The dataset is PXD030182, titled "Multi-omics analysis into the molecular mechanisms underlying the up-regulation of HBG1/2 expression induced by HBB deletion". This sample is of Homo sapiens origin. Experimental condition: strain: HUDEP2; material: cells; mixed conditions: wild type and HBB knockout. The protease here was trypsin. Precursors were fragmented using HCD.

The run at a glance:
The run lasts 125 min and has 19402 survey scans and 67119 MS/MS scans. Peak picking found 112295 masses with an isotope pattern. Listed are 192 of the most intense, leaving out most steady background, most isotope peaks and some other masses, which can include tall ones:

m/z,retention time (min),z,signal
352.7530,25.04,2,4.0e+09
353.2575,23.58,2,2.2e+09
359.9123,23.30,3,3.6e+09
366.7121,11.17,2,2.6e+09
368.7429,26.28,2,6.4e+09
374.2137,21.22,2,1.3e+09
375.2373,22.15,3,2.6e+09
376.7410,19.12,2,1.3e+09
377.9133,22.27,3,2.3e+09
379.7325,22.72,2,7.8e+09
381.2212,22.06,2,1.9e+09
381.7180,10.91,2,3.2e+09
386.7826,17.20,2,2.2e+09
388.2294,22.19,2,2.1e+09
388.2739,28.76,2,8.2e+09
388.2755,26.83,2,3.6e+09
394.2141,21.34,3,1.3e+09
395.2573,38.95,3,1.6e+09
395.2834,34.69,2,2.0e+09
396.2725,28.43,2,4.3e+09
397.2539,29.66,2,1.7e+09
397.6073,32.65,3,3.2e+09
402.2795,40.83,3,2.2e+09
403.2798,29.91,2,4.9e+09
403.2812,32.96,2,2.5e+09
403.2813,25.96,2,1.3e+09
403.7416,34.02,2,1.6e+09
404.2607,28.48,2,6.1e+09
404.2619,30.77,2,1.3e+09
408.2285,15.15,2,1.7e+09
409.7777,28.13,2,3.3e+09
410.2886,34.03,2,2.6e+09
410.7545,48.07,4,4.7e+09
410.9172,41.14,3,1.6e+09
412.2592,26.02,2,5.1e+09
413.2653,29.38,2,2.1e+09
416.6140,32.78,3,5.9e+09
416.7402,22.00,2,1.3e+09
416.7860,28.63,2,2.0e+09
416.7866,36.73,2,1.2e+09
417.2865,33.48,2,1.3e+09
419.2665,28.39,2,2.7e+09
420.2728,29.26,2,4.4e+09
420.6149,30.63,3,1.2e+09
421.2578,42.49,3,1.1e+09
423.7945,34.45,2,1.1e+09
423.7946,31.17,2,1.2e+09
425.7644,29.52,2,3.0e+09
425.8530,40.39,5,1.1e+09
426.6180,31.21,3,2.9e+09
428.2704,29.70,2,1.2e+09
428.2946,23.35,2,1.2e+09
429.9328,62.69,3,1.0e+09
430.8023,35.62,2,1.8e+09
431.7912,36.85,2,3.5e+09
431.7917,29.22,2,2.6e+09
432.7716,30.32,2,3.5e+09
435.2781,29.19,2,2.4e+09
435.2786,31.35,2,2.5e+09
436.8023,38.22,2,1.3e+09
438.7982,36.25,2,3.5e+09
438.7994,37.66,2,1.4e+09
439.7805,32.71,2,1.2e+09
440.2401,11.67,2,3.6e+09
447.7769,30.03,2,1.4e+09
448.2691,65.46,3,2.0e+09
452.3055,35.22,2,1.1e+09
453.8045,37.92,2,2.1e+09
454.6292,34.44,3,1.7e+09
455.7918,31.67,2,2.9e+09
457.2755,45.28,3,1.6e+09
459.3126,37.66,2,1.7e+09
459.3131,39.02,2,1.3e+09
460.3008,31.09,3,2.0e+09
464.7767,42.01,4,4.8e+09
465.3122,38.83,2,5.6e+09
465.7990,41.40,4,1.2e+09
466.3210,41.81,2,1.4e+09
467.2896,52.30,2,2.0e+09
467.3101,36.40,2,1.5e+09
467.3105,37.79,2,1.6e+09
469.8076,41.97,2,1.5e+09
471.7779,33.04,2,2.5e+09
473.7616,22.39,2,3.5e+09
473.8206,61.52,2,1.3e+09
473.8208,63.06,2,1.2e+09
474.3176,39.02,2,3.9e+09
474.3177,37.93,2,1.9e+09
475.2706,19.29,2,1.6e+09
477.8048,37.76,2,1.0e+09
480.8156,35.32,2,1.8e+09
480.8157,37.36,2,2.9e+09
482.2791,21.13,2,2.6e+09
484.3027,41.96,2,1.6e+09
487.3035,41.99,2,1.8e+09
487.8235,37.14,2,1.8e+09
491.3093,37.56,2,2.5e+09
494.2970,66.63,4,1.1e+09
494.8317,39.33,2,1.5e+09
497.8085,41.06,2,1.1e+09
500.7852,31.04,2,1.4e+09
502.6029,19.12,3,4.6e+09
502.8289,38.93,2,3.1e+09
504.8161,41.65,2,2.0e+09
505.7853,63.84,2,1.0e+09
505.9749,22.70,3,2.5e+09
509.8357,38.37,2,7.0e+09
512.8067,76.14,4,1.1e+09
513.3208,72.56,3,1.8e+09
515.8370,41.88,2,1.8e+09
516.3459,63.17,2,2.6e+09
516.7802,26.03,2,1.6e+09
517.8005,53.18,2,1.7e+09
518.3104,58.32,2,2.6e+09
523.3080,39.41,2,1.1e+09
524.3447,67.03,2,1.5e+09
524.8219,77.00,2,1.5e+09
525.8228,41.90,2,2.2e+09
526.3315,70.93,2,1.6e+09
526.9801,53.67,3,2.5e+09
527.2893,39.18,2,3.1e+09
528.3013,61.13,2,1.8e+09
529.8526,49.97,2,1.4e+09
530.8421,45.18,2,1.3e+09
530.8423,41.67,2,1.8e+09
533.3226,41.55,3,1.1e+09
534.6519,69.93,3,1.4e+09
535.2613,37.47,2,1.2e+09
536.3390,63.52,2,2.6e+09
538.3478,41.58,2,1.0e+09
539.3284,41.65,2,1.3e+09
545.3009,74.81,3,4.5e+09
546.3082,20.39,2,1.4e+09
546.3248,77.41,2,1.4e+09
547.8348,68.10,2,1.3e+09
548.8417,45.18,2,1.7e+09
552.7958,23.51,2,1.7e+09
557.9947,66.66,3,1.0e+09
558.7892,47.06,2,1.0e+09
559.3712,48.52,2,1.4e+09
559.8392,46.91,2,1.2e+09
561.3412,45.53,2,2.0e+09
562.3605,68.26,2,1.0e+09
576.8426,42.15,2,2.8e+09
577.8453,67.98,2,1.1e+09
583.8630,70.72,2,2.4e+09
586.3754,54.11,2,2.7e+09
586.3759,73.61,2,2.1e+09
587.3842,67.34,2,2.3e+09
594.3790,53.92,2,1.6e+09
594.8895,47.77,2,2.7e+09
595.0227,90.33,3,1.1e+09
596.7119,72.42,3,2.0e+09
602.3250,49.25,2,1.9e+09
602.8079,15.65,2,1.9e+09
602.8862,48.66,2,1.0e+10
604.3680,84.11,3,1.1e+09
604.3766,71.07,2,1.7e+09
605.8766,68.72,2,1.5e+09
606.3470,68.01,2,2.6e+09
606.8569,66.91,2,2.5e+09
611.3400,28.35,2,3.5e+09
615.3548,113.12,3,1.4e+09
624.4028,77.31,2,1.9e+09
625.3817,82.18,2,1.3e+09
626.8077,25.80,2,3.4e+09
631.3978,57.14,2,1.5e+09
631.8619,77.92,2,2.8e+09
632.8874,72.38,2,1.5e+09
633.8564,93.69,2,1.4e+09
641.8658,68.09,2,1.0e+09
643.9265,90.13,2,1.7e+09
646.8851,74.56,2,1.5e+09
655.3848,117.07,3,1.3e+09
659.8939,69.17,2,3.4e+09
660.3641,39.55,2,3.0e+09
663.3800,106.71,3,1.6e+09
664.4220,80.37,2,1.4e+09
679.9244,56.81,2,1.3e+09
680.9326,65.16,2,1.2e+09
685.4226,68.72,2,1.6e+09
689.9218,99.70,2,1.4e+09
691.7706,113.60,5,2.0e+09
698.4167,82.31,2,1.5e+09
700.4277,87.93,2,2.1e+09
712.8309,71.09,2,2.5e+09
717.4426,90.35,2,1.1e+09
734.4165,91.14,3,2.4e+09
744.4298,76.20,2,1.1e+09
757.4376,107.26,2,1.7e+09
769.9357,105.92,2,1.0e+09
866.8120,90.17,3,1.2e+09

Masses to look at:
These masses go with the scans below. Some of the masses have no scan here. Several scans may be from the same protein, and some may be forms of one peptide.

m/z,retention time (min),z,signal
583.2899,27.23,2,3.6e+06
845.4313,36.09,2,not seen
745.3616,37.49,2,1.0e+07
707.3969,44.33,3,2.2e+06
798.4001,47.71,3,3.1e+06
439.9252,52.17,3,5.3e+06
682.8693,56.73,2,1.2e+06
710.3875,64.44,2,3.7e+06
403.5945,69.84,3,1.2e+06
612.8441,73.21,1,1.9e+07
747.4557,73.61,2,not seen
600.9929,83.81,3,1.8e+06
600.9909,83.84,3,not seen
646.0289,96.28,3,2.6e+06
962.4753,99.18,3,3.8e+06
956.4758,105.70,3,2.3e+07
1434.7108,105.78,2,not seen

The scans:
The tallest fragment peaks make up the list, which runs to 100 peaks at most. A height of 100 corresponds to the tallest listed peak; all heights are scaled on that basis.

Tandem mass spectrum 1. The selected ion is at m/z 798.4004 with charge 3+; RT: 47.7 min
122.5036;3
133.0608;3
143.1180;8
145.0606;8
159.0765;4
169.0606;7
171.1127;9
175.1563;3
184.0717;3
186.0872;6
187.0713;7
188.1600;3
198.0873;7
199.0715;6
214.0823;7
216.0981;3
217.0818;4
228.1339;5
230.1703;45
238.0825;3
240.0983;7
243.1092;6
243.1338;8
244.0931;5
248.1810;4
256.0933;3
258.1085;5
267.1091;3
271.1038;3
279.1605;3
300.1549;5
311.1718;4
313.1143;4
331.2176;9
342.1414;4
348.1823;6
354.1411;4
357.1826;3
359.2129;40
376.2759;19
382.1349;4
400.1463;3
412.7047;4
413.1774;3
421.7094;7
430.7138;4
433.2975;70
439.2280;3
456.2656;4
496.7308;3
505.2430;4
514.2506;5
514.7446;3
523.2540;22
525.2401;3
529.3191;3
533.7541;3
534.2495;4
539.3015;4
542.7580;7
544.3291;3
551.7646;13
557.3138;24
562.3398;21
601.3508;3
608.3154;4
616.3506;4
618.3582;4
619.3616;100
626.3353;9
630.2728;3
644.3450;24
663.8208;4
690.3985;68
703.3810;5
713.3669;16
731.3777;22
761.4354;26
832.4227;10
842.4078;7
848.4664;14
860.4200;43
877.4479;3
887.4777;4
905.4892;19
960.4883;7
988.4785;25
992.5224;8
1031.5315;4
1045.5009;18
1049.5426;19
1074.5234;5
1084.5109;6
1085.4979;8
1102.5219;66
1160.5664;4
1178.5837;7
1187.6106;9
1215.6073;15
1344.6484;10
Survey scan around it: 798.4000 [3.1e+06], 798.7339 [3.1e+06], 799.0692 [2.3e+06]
What each peak is: y1 +K[TMT6plex] 376.2759, y2 +G 433.2975, y3 +E 562.3398, y4 +G 619.3616, y5 +A 690.3985, y6 +A 761.4354, y7 +S 848.4664, y8 +G 905.4892, y9 +S 992.5224, y10 +G 1049.5426, y11 +E 1178.5837, b1 +[TMT6plex]-E 359.2129, b2 +P 456.2656, b3 +T 557.3138, b4 +S 644.3450, b5 +S 731.3777, b6 +E 860.4200, b7 +Q 988.4785, b8 +G 1045.5009, b9 +G 1102.5219, b10 +L 1215.6073, b11 +E 1344.6484, y3-H2O 544.3291, y4-H2O 601.3508, y8-H2O 887.4777, y10-H2O 1031.5315, y11-H2O 1160.5664, b3-H2O 539.3015, b4-H2O 626.3353, b5-H2O 713.3669, b6-H2O 842.4078, b9-H2O 1084.5109, b9-NH3 1085.4979, a1 331.2176, a3 529.3191, a4 616.3506, a5 703.3810, a6 832.4227, a7 960.4883, a9 1074.5234, a10 1187.6106, int. GL-CO 143.1180, int. GS 145.0606, int. SA 159.0765, int. EG-H2O 169.0606, int. GL 171.1127, int. QG 186.0872, int. EG 187.0713, int. GSA-H2O 198.0873, int. SE-H2O 199.0715, int. GSA 216.0981, int. SE 217.0818, int. GGL 228.1339, int. EQ-H2O 240.0983, int. QGG 243.1092, int. LE 243.1338, int. GEG 244.0931, int. EQ 258.1085, int. GLE 300.1549, int. PTSSEQ 630.2728, cleaved tag 230.1703
Peptide candidates:
1. [TMT6plex]-EPTSSEQGGLEGSGSAAGEGK[TMT6plex] [0.99]
Source protein: UBX domain-containing protein 1 (UBXN1, Q04323)

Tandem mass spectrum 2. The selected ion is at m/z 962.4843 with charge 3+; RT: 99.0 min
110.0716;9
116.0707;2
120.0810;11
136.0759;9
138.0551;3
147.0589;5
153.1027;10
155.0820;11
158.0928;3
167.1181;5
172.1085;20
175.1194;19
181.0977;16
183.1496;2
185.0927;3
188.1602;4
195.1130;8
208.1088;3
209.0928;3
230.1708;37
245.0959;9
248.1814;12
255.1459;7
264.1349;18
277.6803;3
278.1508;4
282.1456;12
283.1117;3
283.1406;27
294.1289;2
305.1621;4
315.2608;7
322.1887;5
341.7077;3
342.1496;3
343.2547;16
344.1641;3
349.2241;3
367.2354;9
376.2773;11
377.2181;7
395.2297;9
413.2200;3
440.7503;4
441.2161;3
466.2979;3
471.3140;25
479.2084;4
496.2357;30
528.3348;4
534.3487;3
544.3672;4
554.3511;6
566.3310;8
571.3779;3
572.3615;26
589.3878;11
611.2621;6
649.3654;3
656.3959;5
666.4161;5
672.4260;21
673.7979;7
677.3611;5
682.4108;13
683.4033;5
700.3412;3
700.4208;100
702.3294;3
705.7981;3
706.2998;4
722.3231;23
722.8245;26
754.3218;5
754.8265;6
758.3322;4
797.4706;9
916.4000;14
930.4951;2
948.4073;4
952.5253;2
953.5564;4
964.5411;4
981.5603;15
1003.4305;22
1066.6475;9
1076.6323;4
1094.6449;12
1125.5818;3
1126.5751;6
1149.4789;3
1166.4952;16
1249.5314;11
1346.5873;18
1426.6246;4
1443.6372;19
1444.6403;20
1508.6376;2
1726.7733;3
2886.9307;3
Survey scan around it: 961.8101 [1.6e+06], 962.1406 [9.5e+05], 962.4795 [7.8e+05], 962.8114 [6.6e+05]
What each peak is: y1 +R 175.1194, y2 +F 322.1887, y3 +C[+71.0371] 496.2357, y4 +D 611.2621, y5 +F 758.3322, y7 +GT 916.4000, y8 +S 1003.4305, y9 +Y 1166.4952, y11++ +PM[+15.9949] 705.7981, y12++ +P 754.3218, b1 +[+229.1629]-L 343.2547, b2 +Q 471.3140, b3 +T 572.3615, b4 +Q 700.4208, b5 +P 797.4706, b7 +PS 981.5603, b8 +L 1094.6449, y1-NH3 158.0928, y2-NH3 305.1621, y3-NH3 479.2084, y9-NH3 1149.4789, y10-CH4SO 1249.5314, y11-CH4SO 1346.5873, y11-CH4SO++ 673.7979, y12-CH4SO 1443.6372, y12-CH4SO++ 722.3231, b3-H2O 554.3511, b4-H2O 682.4108, b7-NH3 964.5411, b8-H2O 1076.6323, a1 315.2608, a3 544.3672, a4 672.4260, a8 1066.6475, int. PG 155.0820, int. PP-CO 167.1181, int. PS 185.0927, int. PP 195.1130, int. PM[+15.9949] 245.0959, int. PPS-H2O 264.1349, int. PPS 282.1456, int. PGQ 283.1406, int. PPM[+15.9949] 342.1496, int. PPSL 395.2297, F immonium 120.0810, Y immonium 136.0759, cleaved tag 230.1708, y11++ iso1 706.2998, y12-CH4SO++ iso1 722.8245, y12++ iso1 754.8265, y12-CH4SO iso1 1444.6403
Peptide candidates:
1. [+229.1629]-LQTQPPSLPGQPPM[+15.9949]YSGTFDC[+71.0371]FR via the M+2 peak [0.90]
Source protein: Mitochondrial carnitine/acylcarnitine carrier protein (SLC25A20, O43772)

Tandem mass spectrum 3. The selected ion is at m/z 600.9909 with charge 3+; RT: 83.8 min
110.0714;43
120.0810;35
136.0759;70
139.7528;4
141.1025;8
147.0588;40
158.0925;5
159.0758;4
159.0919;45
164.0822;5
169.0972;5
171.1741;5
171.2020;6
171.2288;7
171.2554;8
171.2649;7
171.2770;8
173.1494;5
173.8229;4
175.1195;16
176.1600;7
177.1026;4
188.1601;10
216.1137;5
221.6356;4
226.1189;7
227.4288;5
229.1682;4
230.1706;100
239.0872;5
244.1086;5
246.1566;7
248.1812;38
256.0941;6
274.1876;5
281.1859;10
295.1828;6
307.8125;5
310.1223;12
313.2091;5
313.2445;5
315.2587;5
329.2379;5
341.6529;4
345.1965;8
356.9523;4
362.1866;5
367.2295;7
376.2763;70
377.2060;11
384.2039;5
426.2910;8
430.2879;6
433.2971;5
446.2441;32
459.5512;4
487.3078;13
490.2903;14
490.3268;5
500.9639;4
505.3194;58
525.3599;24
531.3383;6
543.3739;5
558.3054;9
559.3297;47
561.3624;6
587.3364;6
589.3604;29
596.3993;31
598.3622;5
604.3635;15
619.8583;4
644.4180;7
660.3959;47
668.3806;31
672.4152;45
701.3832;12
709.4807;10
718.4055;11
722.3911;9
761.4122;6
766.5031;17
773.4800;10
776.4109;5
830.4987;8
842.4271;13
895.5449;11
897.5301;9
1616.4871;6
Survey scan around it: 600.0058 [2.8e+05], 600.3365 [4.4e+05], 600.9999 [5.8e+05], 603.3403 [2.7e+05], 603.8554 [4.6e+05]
What each peak is: y1 +K[+229.1629] 376.2763, y2 +E 505.3194, y3 +Y 668.3806, y4 +C[+71.0371] 842.4271, b1 +[+229.1629]-M[+15.9949] 377.2060, b2 +L 490.2903, b3 +V 589.3604, b4 +A 660.3959, b5 +L 773.4800, b6 +G 830.4987, y2-H2O 487.3078, b2-CH4SO 426.2910, b3-CH4SO 525.3599, b4-CH4SO 596.3993, b5-CH4SO 709.4807, b6-CH4SO 766.5031, b7-CH4SO 895.5449, a3 561.3624, Y immonium 136.0759, cleaved tag 230.1706
Peptide candidates:
1. [+229.1629]-M[+15.9949]LVALGEC[+71.0371]YEK[+229.1629] [0.90]
Source protein: Cell division cycle protein 23 homolog (CDC23, Q9UJX2)

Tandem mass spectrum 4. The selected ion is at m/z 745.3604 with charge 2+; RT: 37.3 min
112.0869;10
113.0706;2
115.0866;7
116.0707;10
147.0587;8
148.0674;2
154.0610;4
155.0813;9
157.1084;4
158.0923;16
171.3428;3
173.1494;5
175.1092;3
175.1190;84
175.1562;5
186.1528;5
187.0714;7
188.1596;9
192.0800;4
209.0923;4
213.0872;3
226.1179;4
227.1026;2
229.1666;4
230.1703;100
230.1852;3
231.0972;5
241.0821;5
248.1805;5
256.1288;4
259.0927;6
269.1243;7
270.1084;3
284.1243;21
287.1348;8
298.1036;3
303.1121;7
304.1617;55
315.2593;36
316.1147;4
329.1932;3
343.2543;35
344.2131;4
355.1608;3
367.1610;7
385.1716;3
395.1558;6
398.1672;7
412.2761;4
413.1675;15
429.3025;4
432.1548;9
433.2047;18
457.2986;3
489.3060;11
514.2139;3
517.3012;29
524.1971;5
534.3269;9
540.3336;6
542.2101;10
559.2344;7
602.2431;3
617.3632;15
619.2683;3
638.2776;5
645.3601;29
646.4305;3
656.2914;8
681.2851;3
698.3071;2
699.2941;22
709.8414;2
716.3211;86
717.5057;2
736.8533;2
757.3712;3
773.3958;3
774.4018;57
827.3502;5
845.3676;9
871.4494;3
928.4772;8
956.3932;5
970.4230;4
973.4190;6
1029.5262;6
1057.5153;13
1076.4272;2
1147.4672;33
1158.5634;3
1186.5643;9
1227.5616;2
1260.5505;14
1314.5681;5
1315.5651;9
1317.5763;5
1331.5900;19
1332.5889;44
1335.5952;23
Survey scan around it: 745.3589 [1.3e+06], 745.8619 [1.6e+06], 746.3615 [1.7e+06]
What each peak is: y1 +R 175.1190, y2 +E 304.1617, y3 +E 433.2047, y5 +GE 619.2683, y6 +P 716.3211, y7 +E 845.3676, y8 +Q 973.4190, y9 +C[+71.0371] 1147.4672, b1 +[+229.1629]-L 343.2543, b2 +C[+71.0371] 517.3012, b3 +Q 645.3601, b4 +E 774.4018, b5 +P 871.4494, b6 +G 928.4772, b7 +E 1057.5153, b8 +E 1186.5643, y1-H2O 157.1084, y1-NH3 158.0923, y2-NH3 287.1348, y5-NH3 602.2431, y6-H2O 698.3071, y6-NH3 699.2941, y7-H2O 827.3502, y8-NH3 956.3932, b4-NH3 757.3712, a1 315.2593, a2 489.3060, a3 617.3632, a7 1029.5262, a8 1158.5634, parent-NH3++ 736.8533, int. PG 155.0813, int. GE 187.0714, int. EP-H2O 209.0923, int. EP 227.1026, int. EE-CO 231.0972, int. EE-H2O 241.0821, int. EE 259.0927, int. EPG 284.1243, int. GEE-H2O 298.1036, int. C[+71.0371]Q 303.1121, int. GEE 316.1147, int. QEP 355.1608, int. EPGE 413.1675, int. C[+71.0371]QE 432.1548, int. PGEEE 542.2101, R-NH3 immonium 112.0869, cleaved tag 230.1703
Peptide candidates:
1. [+229.1629]-LC[+71.0371]QEPGEEER [0.90]
Source protein: SHC SH2 domain-binding protein 1 (SHCBP1, Q8NEM2)

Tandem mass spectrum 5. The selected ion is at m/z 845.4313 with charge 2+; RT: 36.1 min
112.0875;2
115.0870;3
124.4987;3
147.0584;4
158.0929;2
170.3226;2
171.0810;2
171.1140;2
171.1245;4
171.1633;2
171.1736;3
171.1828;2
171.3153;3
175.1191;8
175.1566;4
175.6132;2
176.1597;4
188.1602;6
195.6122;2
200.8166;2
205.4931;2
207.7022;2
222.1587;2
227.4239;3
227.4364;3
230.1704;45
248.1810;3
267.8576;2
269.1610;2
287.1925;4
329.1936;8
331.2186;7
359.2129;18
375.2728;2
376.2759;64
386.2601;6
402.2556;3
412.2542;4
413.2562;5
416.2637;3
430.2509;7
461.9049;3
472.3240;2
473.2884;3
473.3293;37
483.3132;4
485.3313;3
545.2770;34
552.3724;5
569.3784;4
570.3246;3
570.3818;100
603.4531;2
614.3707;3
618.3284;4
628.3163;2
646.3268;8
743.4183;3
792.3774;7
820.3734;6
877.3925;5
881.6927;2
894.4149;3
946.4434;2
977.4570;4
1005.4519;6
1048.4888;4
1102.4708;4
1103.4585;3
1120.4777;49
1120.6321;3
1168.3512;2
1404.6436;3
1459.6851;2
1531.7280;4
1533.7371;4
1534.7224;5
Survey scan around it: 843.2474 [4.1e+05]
What each peak is: y1 +K[+229.1629] 376.2759, y2 +P 473.3293, y3 +P 570.3818, b1 +[+229.1629]-E 359.2129, b2 +A 430.2509, b3 +D 545.2770, b4 +T 646.3268, b5 +C[+71.0371] 820.3734, b6 +G 877.3925, b7 +Q 1005.4519, b8 +D 1120.4777, y3-H2O 552.3724, b4-H2O 628.3163, b8-H2O 1102.4708, b8-NH3 1103.4585, a1 331.2186, a2 402.2556, a4 618.3284, a5 792.3774, a7 977.4570, cleaved tag 230.1704
Peptide candidates:
1. [+229.1629]-EADTC[+71.0371]GQDPPK[+229.1629] [0.90]
Source protein: AF4/FMR2 family member 1 (AFF1, P51825)

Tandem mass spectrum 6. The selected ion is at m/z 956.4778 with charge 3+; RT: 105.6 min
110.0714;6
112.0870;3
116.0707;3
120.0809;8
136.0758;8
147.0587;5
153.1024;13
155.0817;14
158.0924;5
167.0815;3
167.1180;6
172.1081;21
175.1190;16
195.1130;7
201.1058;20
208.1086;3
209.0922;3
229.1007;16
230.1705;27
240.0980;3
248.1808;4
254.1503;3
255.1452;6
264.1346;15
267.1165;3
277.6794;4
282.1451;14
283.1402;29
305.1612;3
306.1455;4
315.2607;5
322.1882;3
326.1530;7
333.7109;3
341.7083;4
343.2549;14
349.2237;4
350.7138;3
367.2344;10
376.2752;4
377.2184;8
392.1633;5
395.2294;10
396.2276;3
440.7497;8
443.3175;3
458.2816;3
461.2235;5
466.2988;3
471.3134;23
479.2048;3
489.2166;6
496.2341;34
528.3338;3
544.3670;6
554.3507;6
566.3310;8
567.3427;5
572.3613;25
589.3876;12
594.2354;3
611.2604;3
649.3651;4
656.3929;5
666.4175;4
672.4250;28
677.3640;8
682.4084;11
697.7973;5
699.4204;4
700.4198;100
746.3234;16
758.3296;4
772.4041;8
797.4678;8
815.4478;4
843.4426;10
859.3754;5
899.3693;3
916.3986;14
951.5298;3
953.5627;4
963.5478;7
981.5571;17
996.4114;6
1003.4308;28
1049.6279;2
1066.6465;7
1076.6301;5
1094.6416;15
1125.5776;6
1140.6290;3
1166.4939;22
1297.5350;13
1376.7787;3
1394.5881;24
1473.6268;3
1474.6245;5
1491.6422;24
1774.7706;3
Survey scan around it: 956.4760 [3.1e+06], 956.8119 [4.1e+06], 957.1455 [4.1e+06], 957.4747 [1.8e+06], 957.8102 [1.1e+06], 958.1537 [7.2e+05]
What each peak is: y1 +R 175.1190, y2 +F 322.1882, y3 +C[+71.0371] 496.2341, y4 +D 611.2604, y5 +F 758.3296, y6 +T 859.3754, y7 +G 916.3986, y8 +S 1003.4308, y9 +Y 1166.4939, y10 +M 1297.5350, y11 +P 1394.5881, y11++ 697.7973, y12 +P 1491.6422, y12++ 746.3234, b1 +[+229.1629]-L 343.2549, b2 +Q 471.3134, b3 +T 572.3613, b4 +Q 700.4198, b5 +P 797.4678, b7 +PS 981.5571, b8 +L 1094.6416, b11 +PGQ 1376.7787, y1-NH3 158.0924, y2-NH3 305.1612, y3-NH3 479.2048, y4-NH3 594.2354, y7-NH3 899.3693, y12-H2O 1473.6268, y12-NH3 1474.6245, b3-H2O 554.3507, b4-H2O 682.4084, b7-H2O 963.5478, b8-H2O 1076.6301, a1 315.2607, a2 443.3175, a3 544.3670, a4 672.4250, a7 953.5627, a8 1066.6465, int. PG 155.0817, int. PP-CO 167.1180, int. PP 195.1130, int. PM-CO 201.1058, int. PM 229.1007, int. PPS-H2O 264.1346, int. PPS 282.1451, int. PGQ 283.1402, int. GTF 306.1455, int. PPM 326.1530, int. PMY 392.1633, int. PPSL 395.2294, int. LPGQ 396.2276, int. PPMY 489.2166, R-NH3 immonium 112.0870, F immonium 120.0809, Y immonium 136.0758, cleaved tag 230.1705
Peptide candidates:
1. [+229.1629]-LQTQPPSLPGQPPMYSGTFDC[+71.0371]FR [0.90]
Source protein: Mitochondrial carnitine/acylcarnitine carrier protein (SLC25A20, O43772)

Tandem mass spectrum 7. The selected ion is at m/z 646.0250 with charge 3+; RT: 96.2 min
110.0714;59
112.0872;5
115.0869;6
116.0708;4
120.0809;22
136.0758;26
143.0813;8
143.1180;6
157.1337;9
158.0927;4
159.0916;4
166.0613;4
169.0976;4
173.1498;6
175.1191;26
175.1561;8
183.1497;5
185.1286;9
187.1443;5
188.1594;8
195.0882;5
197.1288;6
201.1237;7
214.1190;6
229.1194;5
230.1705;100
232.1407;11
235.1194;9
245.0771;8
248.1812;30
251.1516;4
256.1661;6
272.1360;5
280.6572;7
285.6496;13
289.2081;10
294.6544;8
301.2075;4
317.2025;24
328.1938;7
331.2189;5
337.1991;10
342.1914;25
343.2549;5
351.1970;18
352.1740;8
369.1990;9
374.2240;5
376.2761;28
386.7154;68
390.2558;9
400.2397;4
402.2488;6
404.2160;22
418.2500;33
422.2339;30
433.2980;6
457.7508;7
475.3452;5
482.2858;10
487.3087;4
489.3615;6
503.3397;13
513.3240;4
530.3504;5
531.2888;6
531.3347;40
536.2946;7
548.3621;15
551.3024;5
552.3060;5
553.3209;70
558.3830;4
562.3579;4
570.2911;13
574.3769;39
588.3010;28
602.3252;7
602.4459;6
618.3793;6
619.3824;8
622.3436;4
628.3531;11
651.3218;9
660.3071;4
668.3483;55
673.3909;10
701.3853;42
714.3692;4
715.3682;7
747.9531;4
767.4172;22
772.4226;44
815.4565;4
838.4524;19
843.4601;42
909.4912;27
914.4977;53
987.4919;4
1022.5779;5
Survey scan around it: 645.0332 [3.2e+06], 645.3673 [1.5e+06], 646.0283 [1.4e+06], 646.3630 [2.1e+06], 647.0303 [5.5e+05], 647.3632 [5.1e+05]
What each peak is: y1 +R 175.1191, y2 +G 232.1407, y3 +H 369.1990, y4 +L 482.2858, y5 +A 553.3209, y6 +N[+0.9840] 668.3483, y7 +V 767.4172, y8 +A 838.4524, y9 +A 909.4912, y10 +I 1022.5779, b1 +[+229.1629]-C[+71.0371] 404.2160, b3 +PS 588.3010, b4 +I 701.3853, b5 +A 772.4226, b6 +A 843.4601, b7 +A 914.4977, y1-NH3 158.0927, y3-NH3 352.1740, y5-NH3 536.2946, y6-NH3 651.3218, b3-H2O 570.2911, a4 673.3909, int. AAA 214.1190, int. IAA 256.1661, H immonium 110.0714, R-NH3 immonium 112.0872, cleaved tag 230.1705
Peptide candidates:
1. [+229.1629]-C[+71.0371]PSIAAAIAAVN[+0.9840]ALHGR [0.90]
Source protein: RNA-binding protein 39 (RBM39, Q14498)

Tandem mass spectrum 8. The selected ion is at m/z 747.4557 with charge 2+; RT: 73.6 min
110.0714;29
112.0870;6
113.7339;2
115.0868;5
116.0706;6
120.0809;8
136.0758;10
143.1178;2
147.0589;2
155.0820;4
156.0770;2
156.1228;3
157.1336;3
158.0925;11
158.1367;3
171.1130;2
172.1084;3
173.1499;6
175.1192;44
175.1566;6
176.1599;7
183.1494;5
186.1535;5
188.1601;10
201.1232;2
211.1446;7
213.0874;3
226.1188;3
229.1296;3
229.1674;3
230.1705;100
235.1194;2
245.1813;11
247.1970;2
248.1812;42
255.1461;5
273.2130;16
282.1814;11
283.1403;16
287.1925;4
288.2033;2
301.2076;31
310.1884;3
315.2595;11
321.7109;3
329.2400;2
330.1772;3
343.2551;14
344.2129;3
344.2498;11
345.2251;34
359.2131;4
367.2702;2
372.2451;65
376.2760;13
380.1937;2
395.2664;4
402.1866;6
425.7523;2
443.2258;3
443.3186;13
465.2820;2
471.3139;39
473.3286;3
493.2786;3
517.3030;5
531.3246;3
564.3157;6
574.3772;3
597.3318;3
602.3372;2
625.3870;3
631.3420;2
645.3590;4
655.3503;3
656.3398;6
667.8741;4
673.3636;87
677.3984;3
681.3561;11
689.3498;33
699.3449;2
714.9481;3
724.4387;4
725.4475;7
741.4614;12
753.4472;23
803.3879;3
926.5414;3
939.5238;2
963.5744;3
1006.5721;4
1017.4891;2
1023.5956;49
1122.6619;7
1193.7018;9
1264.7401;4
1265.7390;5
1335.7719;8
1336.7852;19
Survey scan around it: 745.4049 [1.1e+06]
What each peak is: y1 +R 175.1192, y5 531.3246, y7 +PL 741.4614, y9 +GQ 926.5414, y10 +P 1023.5956, y11 +V 1122.6619, y12 +A 1193.7018, b1 +[TMT6plex]-A 301.2076, b2 +A 372.2451, b3 +V 471.3139, b5 +PG 625.3870, b6 +Q 753.4472, b8 +PL 963.5744, y1-NH3 158.0925, y2-NH3 229.1296, y3-NH3 330.1772, y7-NH3 724.4387, y10-NH3 1006.5721, a1 273.2130, a2 344.2498, a3 443.3186, a6 725.4475, int. PLA 282.1814, int. PGQ 283.1403, int. PGQP 380.1937, int. PLAL 395.2664, int. PGQPL 493.2786, int. PGQPLA 564.3157, R-NH3 immonium 112.0870, cleaved tag 230.1705
Peptide candidates:
1. [TMT6plex]-AAVPGQPLALTAR [0.99]
Source protein: DNA polymerase subunit gamma-1 (POLG, P54098)

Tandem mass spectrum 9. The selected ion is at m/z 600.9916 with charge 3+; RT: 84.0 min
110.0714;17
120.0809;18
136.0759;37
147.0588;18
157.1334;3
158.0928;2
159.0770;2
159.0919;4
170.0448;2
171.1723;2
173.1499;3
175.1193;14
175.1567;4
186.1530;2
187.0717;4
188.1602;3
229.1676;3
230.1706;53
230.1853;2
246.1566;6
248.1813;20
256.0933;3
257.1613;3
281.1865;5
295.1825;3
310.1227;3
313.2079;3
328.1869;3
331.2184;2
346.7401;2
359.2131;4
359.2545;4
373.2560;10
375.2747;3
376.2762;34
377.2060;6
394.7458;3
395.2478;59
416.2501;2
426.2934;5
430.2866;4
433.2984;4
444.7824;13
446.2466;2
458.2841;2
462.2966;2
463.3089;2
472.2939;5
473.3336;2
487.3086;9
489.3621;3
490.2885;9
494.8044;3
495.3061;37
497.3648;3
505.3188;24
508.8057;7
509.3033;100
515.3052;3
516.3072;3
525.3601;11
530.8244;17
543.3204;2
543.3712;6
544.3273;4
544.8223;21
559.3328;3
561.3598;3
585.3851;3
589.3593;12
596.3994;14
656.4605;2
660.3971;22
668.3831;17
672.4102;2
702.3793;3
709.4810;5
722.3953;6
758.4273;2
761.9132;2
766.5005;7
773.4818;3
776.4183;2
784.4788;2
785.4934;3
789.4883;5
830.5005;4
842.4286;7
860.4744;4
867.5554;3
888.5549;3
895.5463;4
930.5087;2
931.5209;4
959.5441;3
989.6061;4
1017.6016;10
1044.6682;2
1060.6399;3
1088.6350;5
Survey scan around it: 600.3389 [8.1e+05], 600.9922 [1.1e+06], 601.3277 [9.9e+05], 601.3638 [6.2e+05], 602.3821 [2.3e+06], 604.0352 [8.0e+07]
The same precursor as scan 3 and at about the same time. Recurring here: that scan's b3, b4, b5, b6, y1, y2, y3 and y4.
What each peak is: y1 +K[+229.1629] 376.2762, y2 +E 505.3188, y3 +Y 668.3831, y4 +C[+71.0371] 842.4286, b1 +[+229.1629]-M[+15.9949] 377.2060, b2 +L 490.2885, b3 +V 589.3593, b4 +A 660.3971, b5 +L 773.4818, b6 +G 830.5005, b7 +E 959.5441, y2-H2O 487.3086, b2-CH4SO 426.2934, b3-CH4SO 525.3601, b4-CH4SO 596.3994, b5-CH4SO 709.4810, b6-CH4SO 766.5005, b7-CH4SO 895.5463, a2 462.2966, a3 561.3598, Y immonium 136.0759, cleaved tag 230.1706
Peptide candidates:
1. [+229.1629]-M[+15.9949]LVALGEC[+71.0371]YEK[+229.1629] [0.90]
Source protein: Cell division cycle protein 23 homolog (CDC23, Q9UJX2)

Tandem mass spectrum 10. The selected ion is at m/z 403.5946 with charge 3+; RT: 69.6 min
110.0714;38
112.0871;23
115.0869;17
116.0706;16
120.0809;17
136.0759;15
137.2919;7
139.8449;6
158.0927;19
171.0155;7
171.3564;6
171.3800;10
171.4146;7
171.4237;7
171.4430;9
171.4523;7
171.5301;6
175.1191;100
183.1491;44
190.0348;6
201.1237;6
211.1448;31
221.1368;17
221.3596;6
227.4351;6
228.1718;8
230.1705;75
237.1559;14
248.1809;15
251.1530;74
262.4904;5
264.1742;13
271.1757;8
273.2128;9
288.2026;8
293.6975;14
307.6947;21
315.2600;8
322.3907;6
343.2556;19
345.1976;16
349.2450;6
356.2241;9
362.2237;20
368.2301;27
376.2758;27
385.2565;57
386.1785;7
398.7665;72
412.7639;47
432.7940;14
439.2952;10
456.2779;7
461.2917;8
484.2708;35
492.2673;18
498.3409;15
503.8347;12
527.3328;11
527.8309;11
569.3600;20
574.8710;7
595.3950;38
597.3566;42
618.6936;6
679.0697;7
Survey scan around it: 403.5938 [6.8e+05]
What each peak is: y1 +R 175.1191, y2 +L 288.2026, y3 +P 385.2565, y4 +L 498.3409, y5 +P 595.3950, y7++ +RL 432.7940, b1 +[TMT6plex]-D 345.1976, b2++ +R 251.1530, b3++ +L 307.6947, b4++ +P 356.2241, b5++ +L 412.7639, b6++ +P 461.2917, y1-NH3 158.0927, y2-NH3 271.1757, y3-NH3 368.2301, b2-NH3 484.2708, b3-NH3 597.3566, int. LP-CO 183.1491, int. LP 211.1448, R-NH3 immonium 112.0871, cleaved tag 230.1705
Peptide candidates:
1. [TMT6plex]-DRLPLPLR [0.99]
Source protein: AF4/FMR2 family member 1 (AFF1, P51825)

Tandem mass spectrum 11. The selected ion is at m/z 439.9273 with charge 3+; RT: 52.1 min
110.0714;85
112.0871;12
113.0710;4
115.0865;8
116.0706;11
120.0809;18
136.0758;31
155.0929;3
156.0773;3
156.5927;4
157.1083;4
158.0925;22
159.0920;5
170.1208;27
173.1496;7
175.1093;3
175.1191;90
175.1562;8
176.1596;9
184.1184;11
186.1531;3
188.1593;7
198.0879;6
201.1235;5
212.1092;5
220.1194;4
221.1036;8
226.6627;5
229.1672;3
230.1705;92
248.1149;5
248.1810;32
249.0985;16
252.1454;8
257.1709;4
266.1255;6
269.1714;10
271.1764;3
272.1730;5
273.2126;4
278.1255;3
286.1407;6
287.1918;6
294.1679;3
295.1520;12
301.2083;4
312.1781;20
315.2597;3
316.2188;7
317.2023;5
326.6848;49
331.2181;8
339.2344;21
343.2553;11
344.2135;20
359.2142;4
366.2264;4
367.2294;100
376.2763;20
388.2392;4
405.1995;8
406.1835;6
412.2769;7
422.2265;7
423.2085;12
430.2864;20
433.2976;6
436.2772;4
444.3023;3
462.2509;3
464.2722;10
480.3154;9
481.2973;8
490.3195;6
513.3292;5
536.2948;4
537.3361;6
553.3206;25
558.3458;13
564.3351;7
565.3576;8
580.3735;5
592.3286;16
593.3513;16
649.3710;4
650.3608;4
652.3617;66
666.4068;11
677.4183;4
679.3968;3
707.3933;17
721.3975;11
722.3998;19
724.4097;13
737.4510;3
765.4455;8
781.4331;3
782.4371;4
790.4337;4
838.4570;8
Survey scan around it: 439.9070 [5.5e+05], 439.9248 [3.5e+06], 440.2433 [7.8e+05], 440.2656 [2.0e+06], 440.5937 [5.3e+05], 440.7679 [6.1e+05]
What each peak is: y1 +R 175.1191, y2 +H 312.1781, y2++ 156.5927, y4 +LQ 553.3206, y5 +L 666.4068, y6 +D 781.4331, y7 +G 838.4570, b1 +[TMT6plex]-H 367.2294, b1++ 184.1184, b2 +I 480.3154, b3 +G 537.3361, b3++ 269.1714, b4 +D 652.3617, b4++ 326.6848, b5 +L 765.4455, y1-H2O 157.1083, y1-NH3 158.0925, y2-H2O 294.1679, y2-NH3 295.1520, y3-H2O 422.2265, y3-NH3 423.2085, y3-NH3++ 212.1092, y4-NH3 536.2948, a1 339.2344, a5 737.4510, int. QH 266.1255, int. IGD 286.1407, H immonium 110.0714, R-NH3 immonium 112.0871, cleaved tag 230.1705
Peptide candidates:
1. [TMT6plex]-HIGDLLQHR [0.99]
Source protein: Transcription factor IIIB 50 kDa subunit (BRF2, Q9HAW0)

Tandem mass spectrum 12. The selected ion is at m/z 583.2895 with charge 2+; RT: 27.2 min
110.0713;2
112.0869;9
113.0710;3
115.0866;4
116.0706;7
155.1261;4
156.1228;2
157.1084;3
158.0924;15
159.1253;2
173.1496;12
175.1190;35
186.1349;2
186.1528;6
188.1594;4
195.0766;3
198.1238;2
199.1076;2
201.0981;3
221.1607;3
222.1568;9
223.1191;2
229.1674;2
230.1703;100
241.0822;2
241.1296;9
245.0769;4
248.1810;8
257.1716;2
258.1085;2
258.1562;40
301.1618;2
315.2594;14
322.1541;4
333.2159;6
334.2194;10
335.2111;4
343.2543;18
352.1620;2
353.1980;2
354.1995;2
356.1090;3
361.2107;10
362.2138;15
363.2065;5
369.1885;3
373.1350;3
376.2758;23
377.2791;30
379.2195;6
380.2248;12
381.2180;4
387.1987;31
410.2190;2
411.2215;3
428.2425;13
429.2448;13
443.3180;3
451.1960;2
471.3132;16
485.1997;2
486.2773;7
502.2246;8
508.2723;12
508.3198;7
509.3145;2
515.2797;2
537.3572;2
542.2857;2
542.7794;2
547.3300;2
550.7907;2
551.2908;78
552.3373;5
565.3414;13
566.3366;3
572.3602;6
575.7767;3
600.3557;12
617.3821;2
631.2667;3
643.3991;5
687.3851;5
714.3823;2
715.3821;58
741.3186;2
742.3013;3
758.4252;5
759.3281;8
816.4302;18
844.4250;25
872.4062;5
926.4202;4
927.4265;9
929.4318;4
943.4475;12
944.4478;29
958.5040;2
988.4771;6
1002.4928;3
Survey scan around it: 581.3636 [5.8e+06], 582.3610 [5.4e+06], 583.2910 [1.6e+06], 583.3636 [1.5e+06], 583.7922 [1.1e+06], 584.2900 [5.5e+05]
What each peak is: y1 +R 175.1190, y2 +M[Oxidation] 322.1541, y3 +E 451.1960, b1 +[TMT6plex]-L 343.2543, b2 +Q 471.3132, b3 +E 600.3557, b4 +D 715.3821, b5 +E 844.4250, y1-H2O 157.1084, y1-NH3 158.0924, y2-CH4SO 258.1562, y3-CH4SO 387.1987, y4-CH4SO 502.2246, y5-CH4SO 631.2667, y6-CH4SO 759.3281, a1 315.2594, a2 443.3180, a3 572.3602, a4 687.3851, a5 816.4302, parent-CH4SO++ 551.2908, int. QED 373.1350, R-NH3 immonium 112.0869, cleaved tag 230.1703
Peptide candidates:
1. [TMT6plex]-LQEDEM[Oxidation]R [0.98]
Source protein: UBX domain-containing protein 1 (UBXN1, Q04323)

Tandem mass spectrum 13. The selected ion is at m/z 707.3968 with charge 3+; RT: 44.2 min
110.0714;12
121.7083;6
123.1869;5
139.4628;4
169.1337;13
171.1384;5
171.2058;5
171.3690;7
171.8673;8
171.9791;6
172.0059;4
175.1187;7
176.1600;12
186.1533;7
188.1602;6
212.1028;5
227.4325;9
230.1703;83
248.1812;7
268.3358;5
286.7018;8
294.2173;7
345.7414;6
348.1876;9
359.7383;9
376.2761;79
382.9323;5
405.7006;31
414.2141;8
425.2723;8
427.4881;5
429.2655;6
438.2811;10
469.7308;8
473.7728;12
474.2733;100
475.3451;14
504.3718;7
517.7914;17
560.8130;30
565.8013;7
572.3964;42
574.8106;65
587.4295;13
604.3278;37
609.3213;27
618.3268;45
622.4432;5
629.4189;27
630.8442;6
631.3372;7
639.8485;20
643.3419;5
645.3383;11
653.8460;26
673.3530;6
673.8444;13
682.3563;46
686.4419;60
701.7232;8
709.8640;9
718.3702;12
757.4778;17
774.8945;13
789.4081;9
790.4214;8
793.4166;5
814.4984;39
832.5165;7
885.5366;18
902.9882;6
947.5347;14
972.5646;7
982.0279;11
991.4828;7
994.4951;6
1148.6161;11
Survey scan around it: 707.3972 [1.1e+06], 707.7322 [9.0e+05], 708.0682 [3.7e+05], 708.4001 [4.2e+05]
What each peak is: y1 +K[TMT6plex] 376.2761, y2 +V 475.3451, y3 +P 572.3964, y3++ 286.7018, y4 +G 629.4189, y5 +G 686.4419, y6 +A 757.4778, y7 +G 814.4984, y8 +A 885.5366, y9 +S 972.5646, b1 +[TMT6plex]-K[TMT6plex] 587.4295, b1++ 294.2173, b2++ +M 359.7383, b3 +N 832.5165, b4 +D 947.5347, b4++ 474.2733, b5++ +S 517.7914, b6 +N 1148.6161, b6++ 574.8106, b7++ +S 618.3268, b8++ +A 653.8460, b9++ +G 682.3563, b12++ +AGG 774.8945, b6-H2O++ 565.8013, b7-H2O++ 609.3213, b8-NH3++ 645.3383, b9-H2O++ 673.3530, b9-NH3++ 673.8444, parent-NH3+++ 701.7232, int. GGP 212.1028, cleaved tag 230.1703
Peptide candidates:
1. [TMT6plex]-K[TMT6plex]MNDSNSAGAGGPVK[TMT6plex] [0.99]
Source protein: Ras-related protein Rab-8B (RAB8B, Q92930)

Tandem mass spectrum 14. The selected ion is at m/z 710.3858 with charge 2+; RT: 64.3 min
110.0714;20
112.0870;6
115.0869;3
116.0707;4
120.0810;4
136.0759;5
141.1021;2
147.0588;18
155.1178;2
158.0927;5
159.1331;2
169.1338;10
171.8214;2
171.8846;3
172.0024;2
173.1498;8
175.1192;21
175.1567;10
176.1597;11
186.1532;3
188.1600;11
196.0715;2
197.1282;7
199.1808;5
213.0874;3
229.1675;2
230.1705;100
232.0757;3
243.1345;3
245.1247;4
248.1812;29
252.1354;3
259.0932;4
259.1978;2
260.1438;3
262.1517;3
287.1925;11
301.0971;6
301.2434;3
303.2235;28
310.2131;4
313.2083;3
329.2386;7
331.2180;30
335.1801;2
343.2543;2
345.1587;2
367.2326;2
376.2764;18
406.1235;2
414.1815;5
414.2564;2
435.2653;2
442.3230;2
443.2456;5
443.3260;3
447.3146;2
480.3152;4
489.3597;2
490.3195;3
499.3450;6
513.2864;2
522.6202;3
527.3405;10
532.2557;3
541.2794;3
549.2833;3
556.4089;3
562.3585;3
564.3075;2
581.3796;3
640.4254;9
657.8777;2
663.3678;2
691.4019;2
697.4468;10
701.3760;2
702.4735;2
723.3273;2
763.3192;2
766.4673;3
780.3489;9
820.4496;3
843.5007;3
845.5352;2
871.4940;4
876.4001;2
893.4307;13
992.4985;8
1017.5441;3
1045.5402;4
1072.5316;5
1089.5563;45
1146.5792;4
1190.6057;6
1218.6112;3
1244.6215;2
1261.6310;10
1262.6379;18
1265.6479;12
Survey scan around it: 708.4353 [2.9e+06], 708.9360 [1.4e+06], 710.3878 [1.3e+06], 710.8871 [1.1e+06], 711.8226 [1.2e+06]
What each peak is: y1 +R 175.1192, y2 +S 262.1517, y4 +C[+71.0371]I 549.2833, y5 +C[+71.0371] 723.3273, y6 +G 780.3489, y7 +L 893.4307, y8 +V 992.4985, y9 +P 1089.5563, b1 +[+229.1629]-T 331.2180, b3 +PV 527.3405, b4 +L 640.4254, b5 +G 697.4468, b6 +C[+71.0371] 871.4940, b7 +C[+71.0371] 1045.5402, y1-NH3 158.0927, y2-NH3 245.1247, y4-NH3 532.2557, y6-NH3 763.3192, y7-NH3 876.4001, y9-NH3 1072.5316, a1 303.2235, a3 499.3450, a6 843.5007, a7 1017.5441, parent-H2O++ 701.3760, int. PVL 310.2131, int. LGC[+71.0371] 345.1587, int. PVLG 367.2326, int. GC[+71.0371]C[+71.0371] 406.1235, int. PVLGC[+71.0371] 541.2794, R-NH3 immonium 112.0870, cleaved tag 230.1705
Peptide candidates:
1. [+229.1629]-TPVLGC[+71.0371]C[+71.0371]ISR [0.90]
Source protein: DNA polymerase subunit gamma-1 (POLG, P54098)

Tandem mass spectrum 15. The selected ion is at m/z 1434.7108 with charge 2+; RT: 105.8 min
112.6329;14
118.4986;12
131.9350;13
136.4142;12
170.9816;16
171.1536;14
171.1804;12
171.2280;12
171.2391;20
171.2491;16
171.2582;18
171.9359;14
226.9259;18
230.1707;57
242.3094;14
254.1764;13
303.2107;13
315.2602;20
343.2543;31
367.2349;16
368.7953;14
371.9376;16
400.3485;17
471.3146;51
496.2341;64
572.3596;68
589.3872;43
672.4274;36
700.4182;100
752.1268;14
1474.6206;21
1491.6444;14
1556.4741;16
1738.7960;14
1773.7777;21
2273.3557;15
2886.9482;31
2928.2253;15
What each peak is: y3 +C[+71.0371]FR 496.2341, y12 1491.6444, y15 +PGQ 1773.7777, b1 +[+229.1629]-L 343.2543, b2 +Q 471.3146, b3 +T 572.3596, b4 +Q 700.4182, y12-NH3 1474.6206, a1 315.2602, a4 672.4274, cleaved tag 230.1707
Peptide candidates:
1. [+229.1629]-LQTQPPSLPGQPPMYSGTFDC[+71.0371]FR via the M+1 peak [0.90]
Source protein: Mitochondrial carnitine/acylcarnitine carrier protein (SLC25A20, O43772)

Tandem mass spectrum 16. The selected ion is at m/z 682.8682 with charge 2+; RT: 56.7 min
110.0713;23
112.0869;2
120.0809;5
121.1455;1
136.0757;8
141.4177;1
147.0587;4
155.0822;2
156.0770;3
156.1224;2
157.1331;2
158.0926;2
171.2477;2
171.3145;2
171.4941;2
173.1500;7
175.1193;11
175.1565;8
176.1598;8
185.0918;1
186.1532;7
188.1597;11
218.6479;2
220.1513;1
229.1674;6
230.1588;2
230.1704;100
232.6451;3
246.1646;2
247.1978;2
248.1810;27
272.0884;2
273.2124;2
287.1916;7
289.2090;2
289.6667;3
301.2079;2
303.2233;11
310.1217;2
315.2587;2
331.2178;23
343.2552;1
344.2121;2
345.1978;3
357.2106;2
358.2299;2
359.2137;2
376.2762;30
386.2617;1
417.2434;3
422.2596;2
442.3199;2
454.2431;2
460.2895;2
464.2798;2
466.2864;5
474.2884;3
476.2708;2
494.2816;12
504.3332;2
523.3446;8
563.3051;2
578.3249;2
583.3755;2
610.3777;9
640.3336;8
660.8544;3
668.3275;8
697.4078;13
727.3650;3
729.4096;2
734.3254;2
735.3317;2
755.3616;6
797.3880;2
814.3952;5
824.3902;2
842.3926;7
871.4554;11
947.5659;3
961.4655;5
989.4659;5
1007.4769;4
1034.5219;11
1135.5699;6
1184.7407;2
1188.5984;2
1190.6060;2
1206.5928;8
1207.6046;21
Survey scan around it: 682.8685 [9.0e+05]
What each peak is: y1 +K[+229.1629] 376.2762, y2 +F 523.3446, y3 +S 610.3777, y4 +S 697.4078, y5 +C[+71.0371] 871.4554, y6 +Y 1034.5219, b1 +[+229.1629]-T 331.2178, b2 +Y 494.2816, b3 +C[+71.0371] 668.3275, b4 +S 755.3616, b5 +S 842.3926, b6 +F 989.4659, b2-H2O 476.2708, a1 303.2233, a2 466.2864, a3 640.3336, a4 727.3650, a5 814.3952, a6 961.4655, F immonium 120.0809, Y immonium 136.0757, cleaved tag 230.1704
Peptide candidates:
1. [+229.1629]-TYC[+71.0371]SSFK[+229.1629] [0.90]
Source protein: Transcription factor IIIB 50 kDa subunit (BRF2, Q9HAW0)

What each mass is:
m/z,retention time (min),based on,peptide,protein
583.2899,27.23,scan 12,[TMT6plex]-LQEDEM[Oxidation]R,UBXN1
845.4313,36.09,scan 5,[+229.1629]-EADTC[+71.0371]GQDPPK[+229.1629],AFF1
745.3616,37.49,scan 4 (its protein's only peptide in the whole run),[+229.1629]-LC[+71.0371]QEPGEEER,SHCBP1 (rests on one peptide)
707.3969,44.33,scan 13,[TMT6plex]-K[TMT6plex]MNDSNSAGAGGPVK[TMT6plex],RAB8B
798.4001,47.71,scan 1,[TMT6plex]-EPTSSEQGGLEGSGSAAGEGK[TMT6plex],UBXN1
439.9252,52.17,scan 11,[TMT6plex]-HIGDLLQHR,BRF2
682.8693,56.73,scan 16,[+229.1629]-TYC[+71.0371]SSFK[+229.1629],BRF2
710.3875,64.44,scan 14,[+229.1629]-TPVLGC[+71.0371]C[+71.0371]ISR,POLG
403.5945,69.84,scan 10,[TMT6plex]-DRLPLPLR,AFF1
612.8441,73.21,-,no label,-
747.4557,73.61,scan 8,[TMT6plex]-AAVPGQPLALTAR,POLG
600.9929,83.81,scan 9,[+229.1629]-M[+15.9949]LVALGEC[+71.0371]YEK[+229.1629],CDC23
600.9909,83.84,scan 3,[+229.1629]-M[+15.9949]LVALGEC[+71.0371]YEK[+229.1629],CDC23
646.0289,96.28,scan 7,[+229.1629]-C[+71.0371]PSIAAAIAAVN[+0.9840]ALHGR,RBM39
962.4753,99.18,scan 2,[+229.1629]-LQTQPPSLPGQPPM[+15.9949]YSGTFDC[+71.0371]FR via the M+2 peak,SLC25A20
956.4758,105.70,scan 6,[+229.1629]-LQTQPPSLPGQPPMYSGTFDC[+71.0371]FR,SLC25A20
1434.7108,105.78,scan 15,[+229.1629]-LQTQPPSLPGQPPMYSGTFDC[+71.0371]FR via the M+1 peak,SLC25A20

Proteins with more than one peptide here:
- Scans 1 and 12: 2 peptides of UBX domain-containing protein 1 (UBXN1, Q04323). These scans cover residues 63-83 and 138-144 of its 297 residues.
- Scans 5 and 10: 2 peptides of AF4/FMR2 family member 1 (AFF1, P51825). These scans cover residues 737-744 and 888-898 of its 1210 residues.
- Scans 8 and 14: 2 peptides of DNA polymerase subunit gamma-1 (POLG, P54098). These scans cover residues 710-722 and 1072-1081 of its 1239 residues.
- Scans 11 and 16: 2 peptides of Transcription factor IIIB 50 kDa subunit (BRF2, Q9HAW0). These scans cover residues 175-181 and 296-304 of its 419 residues.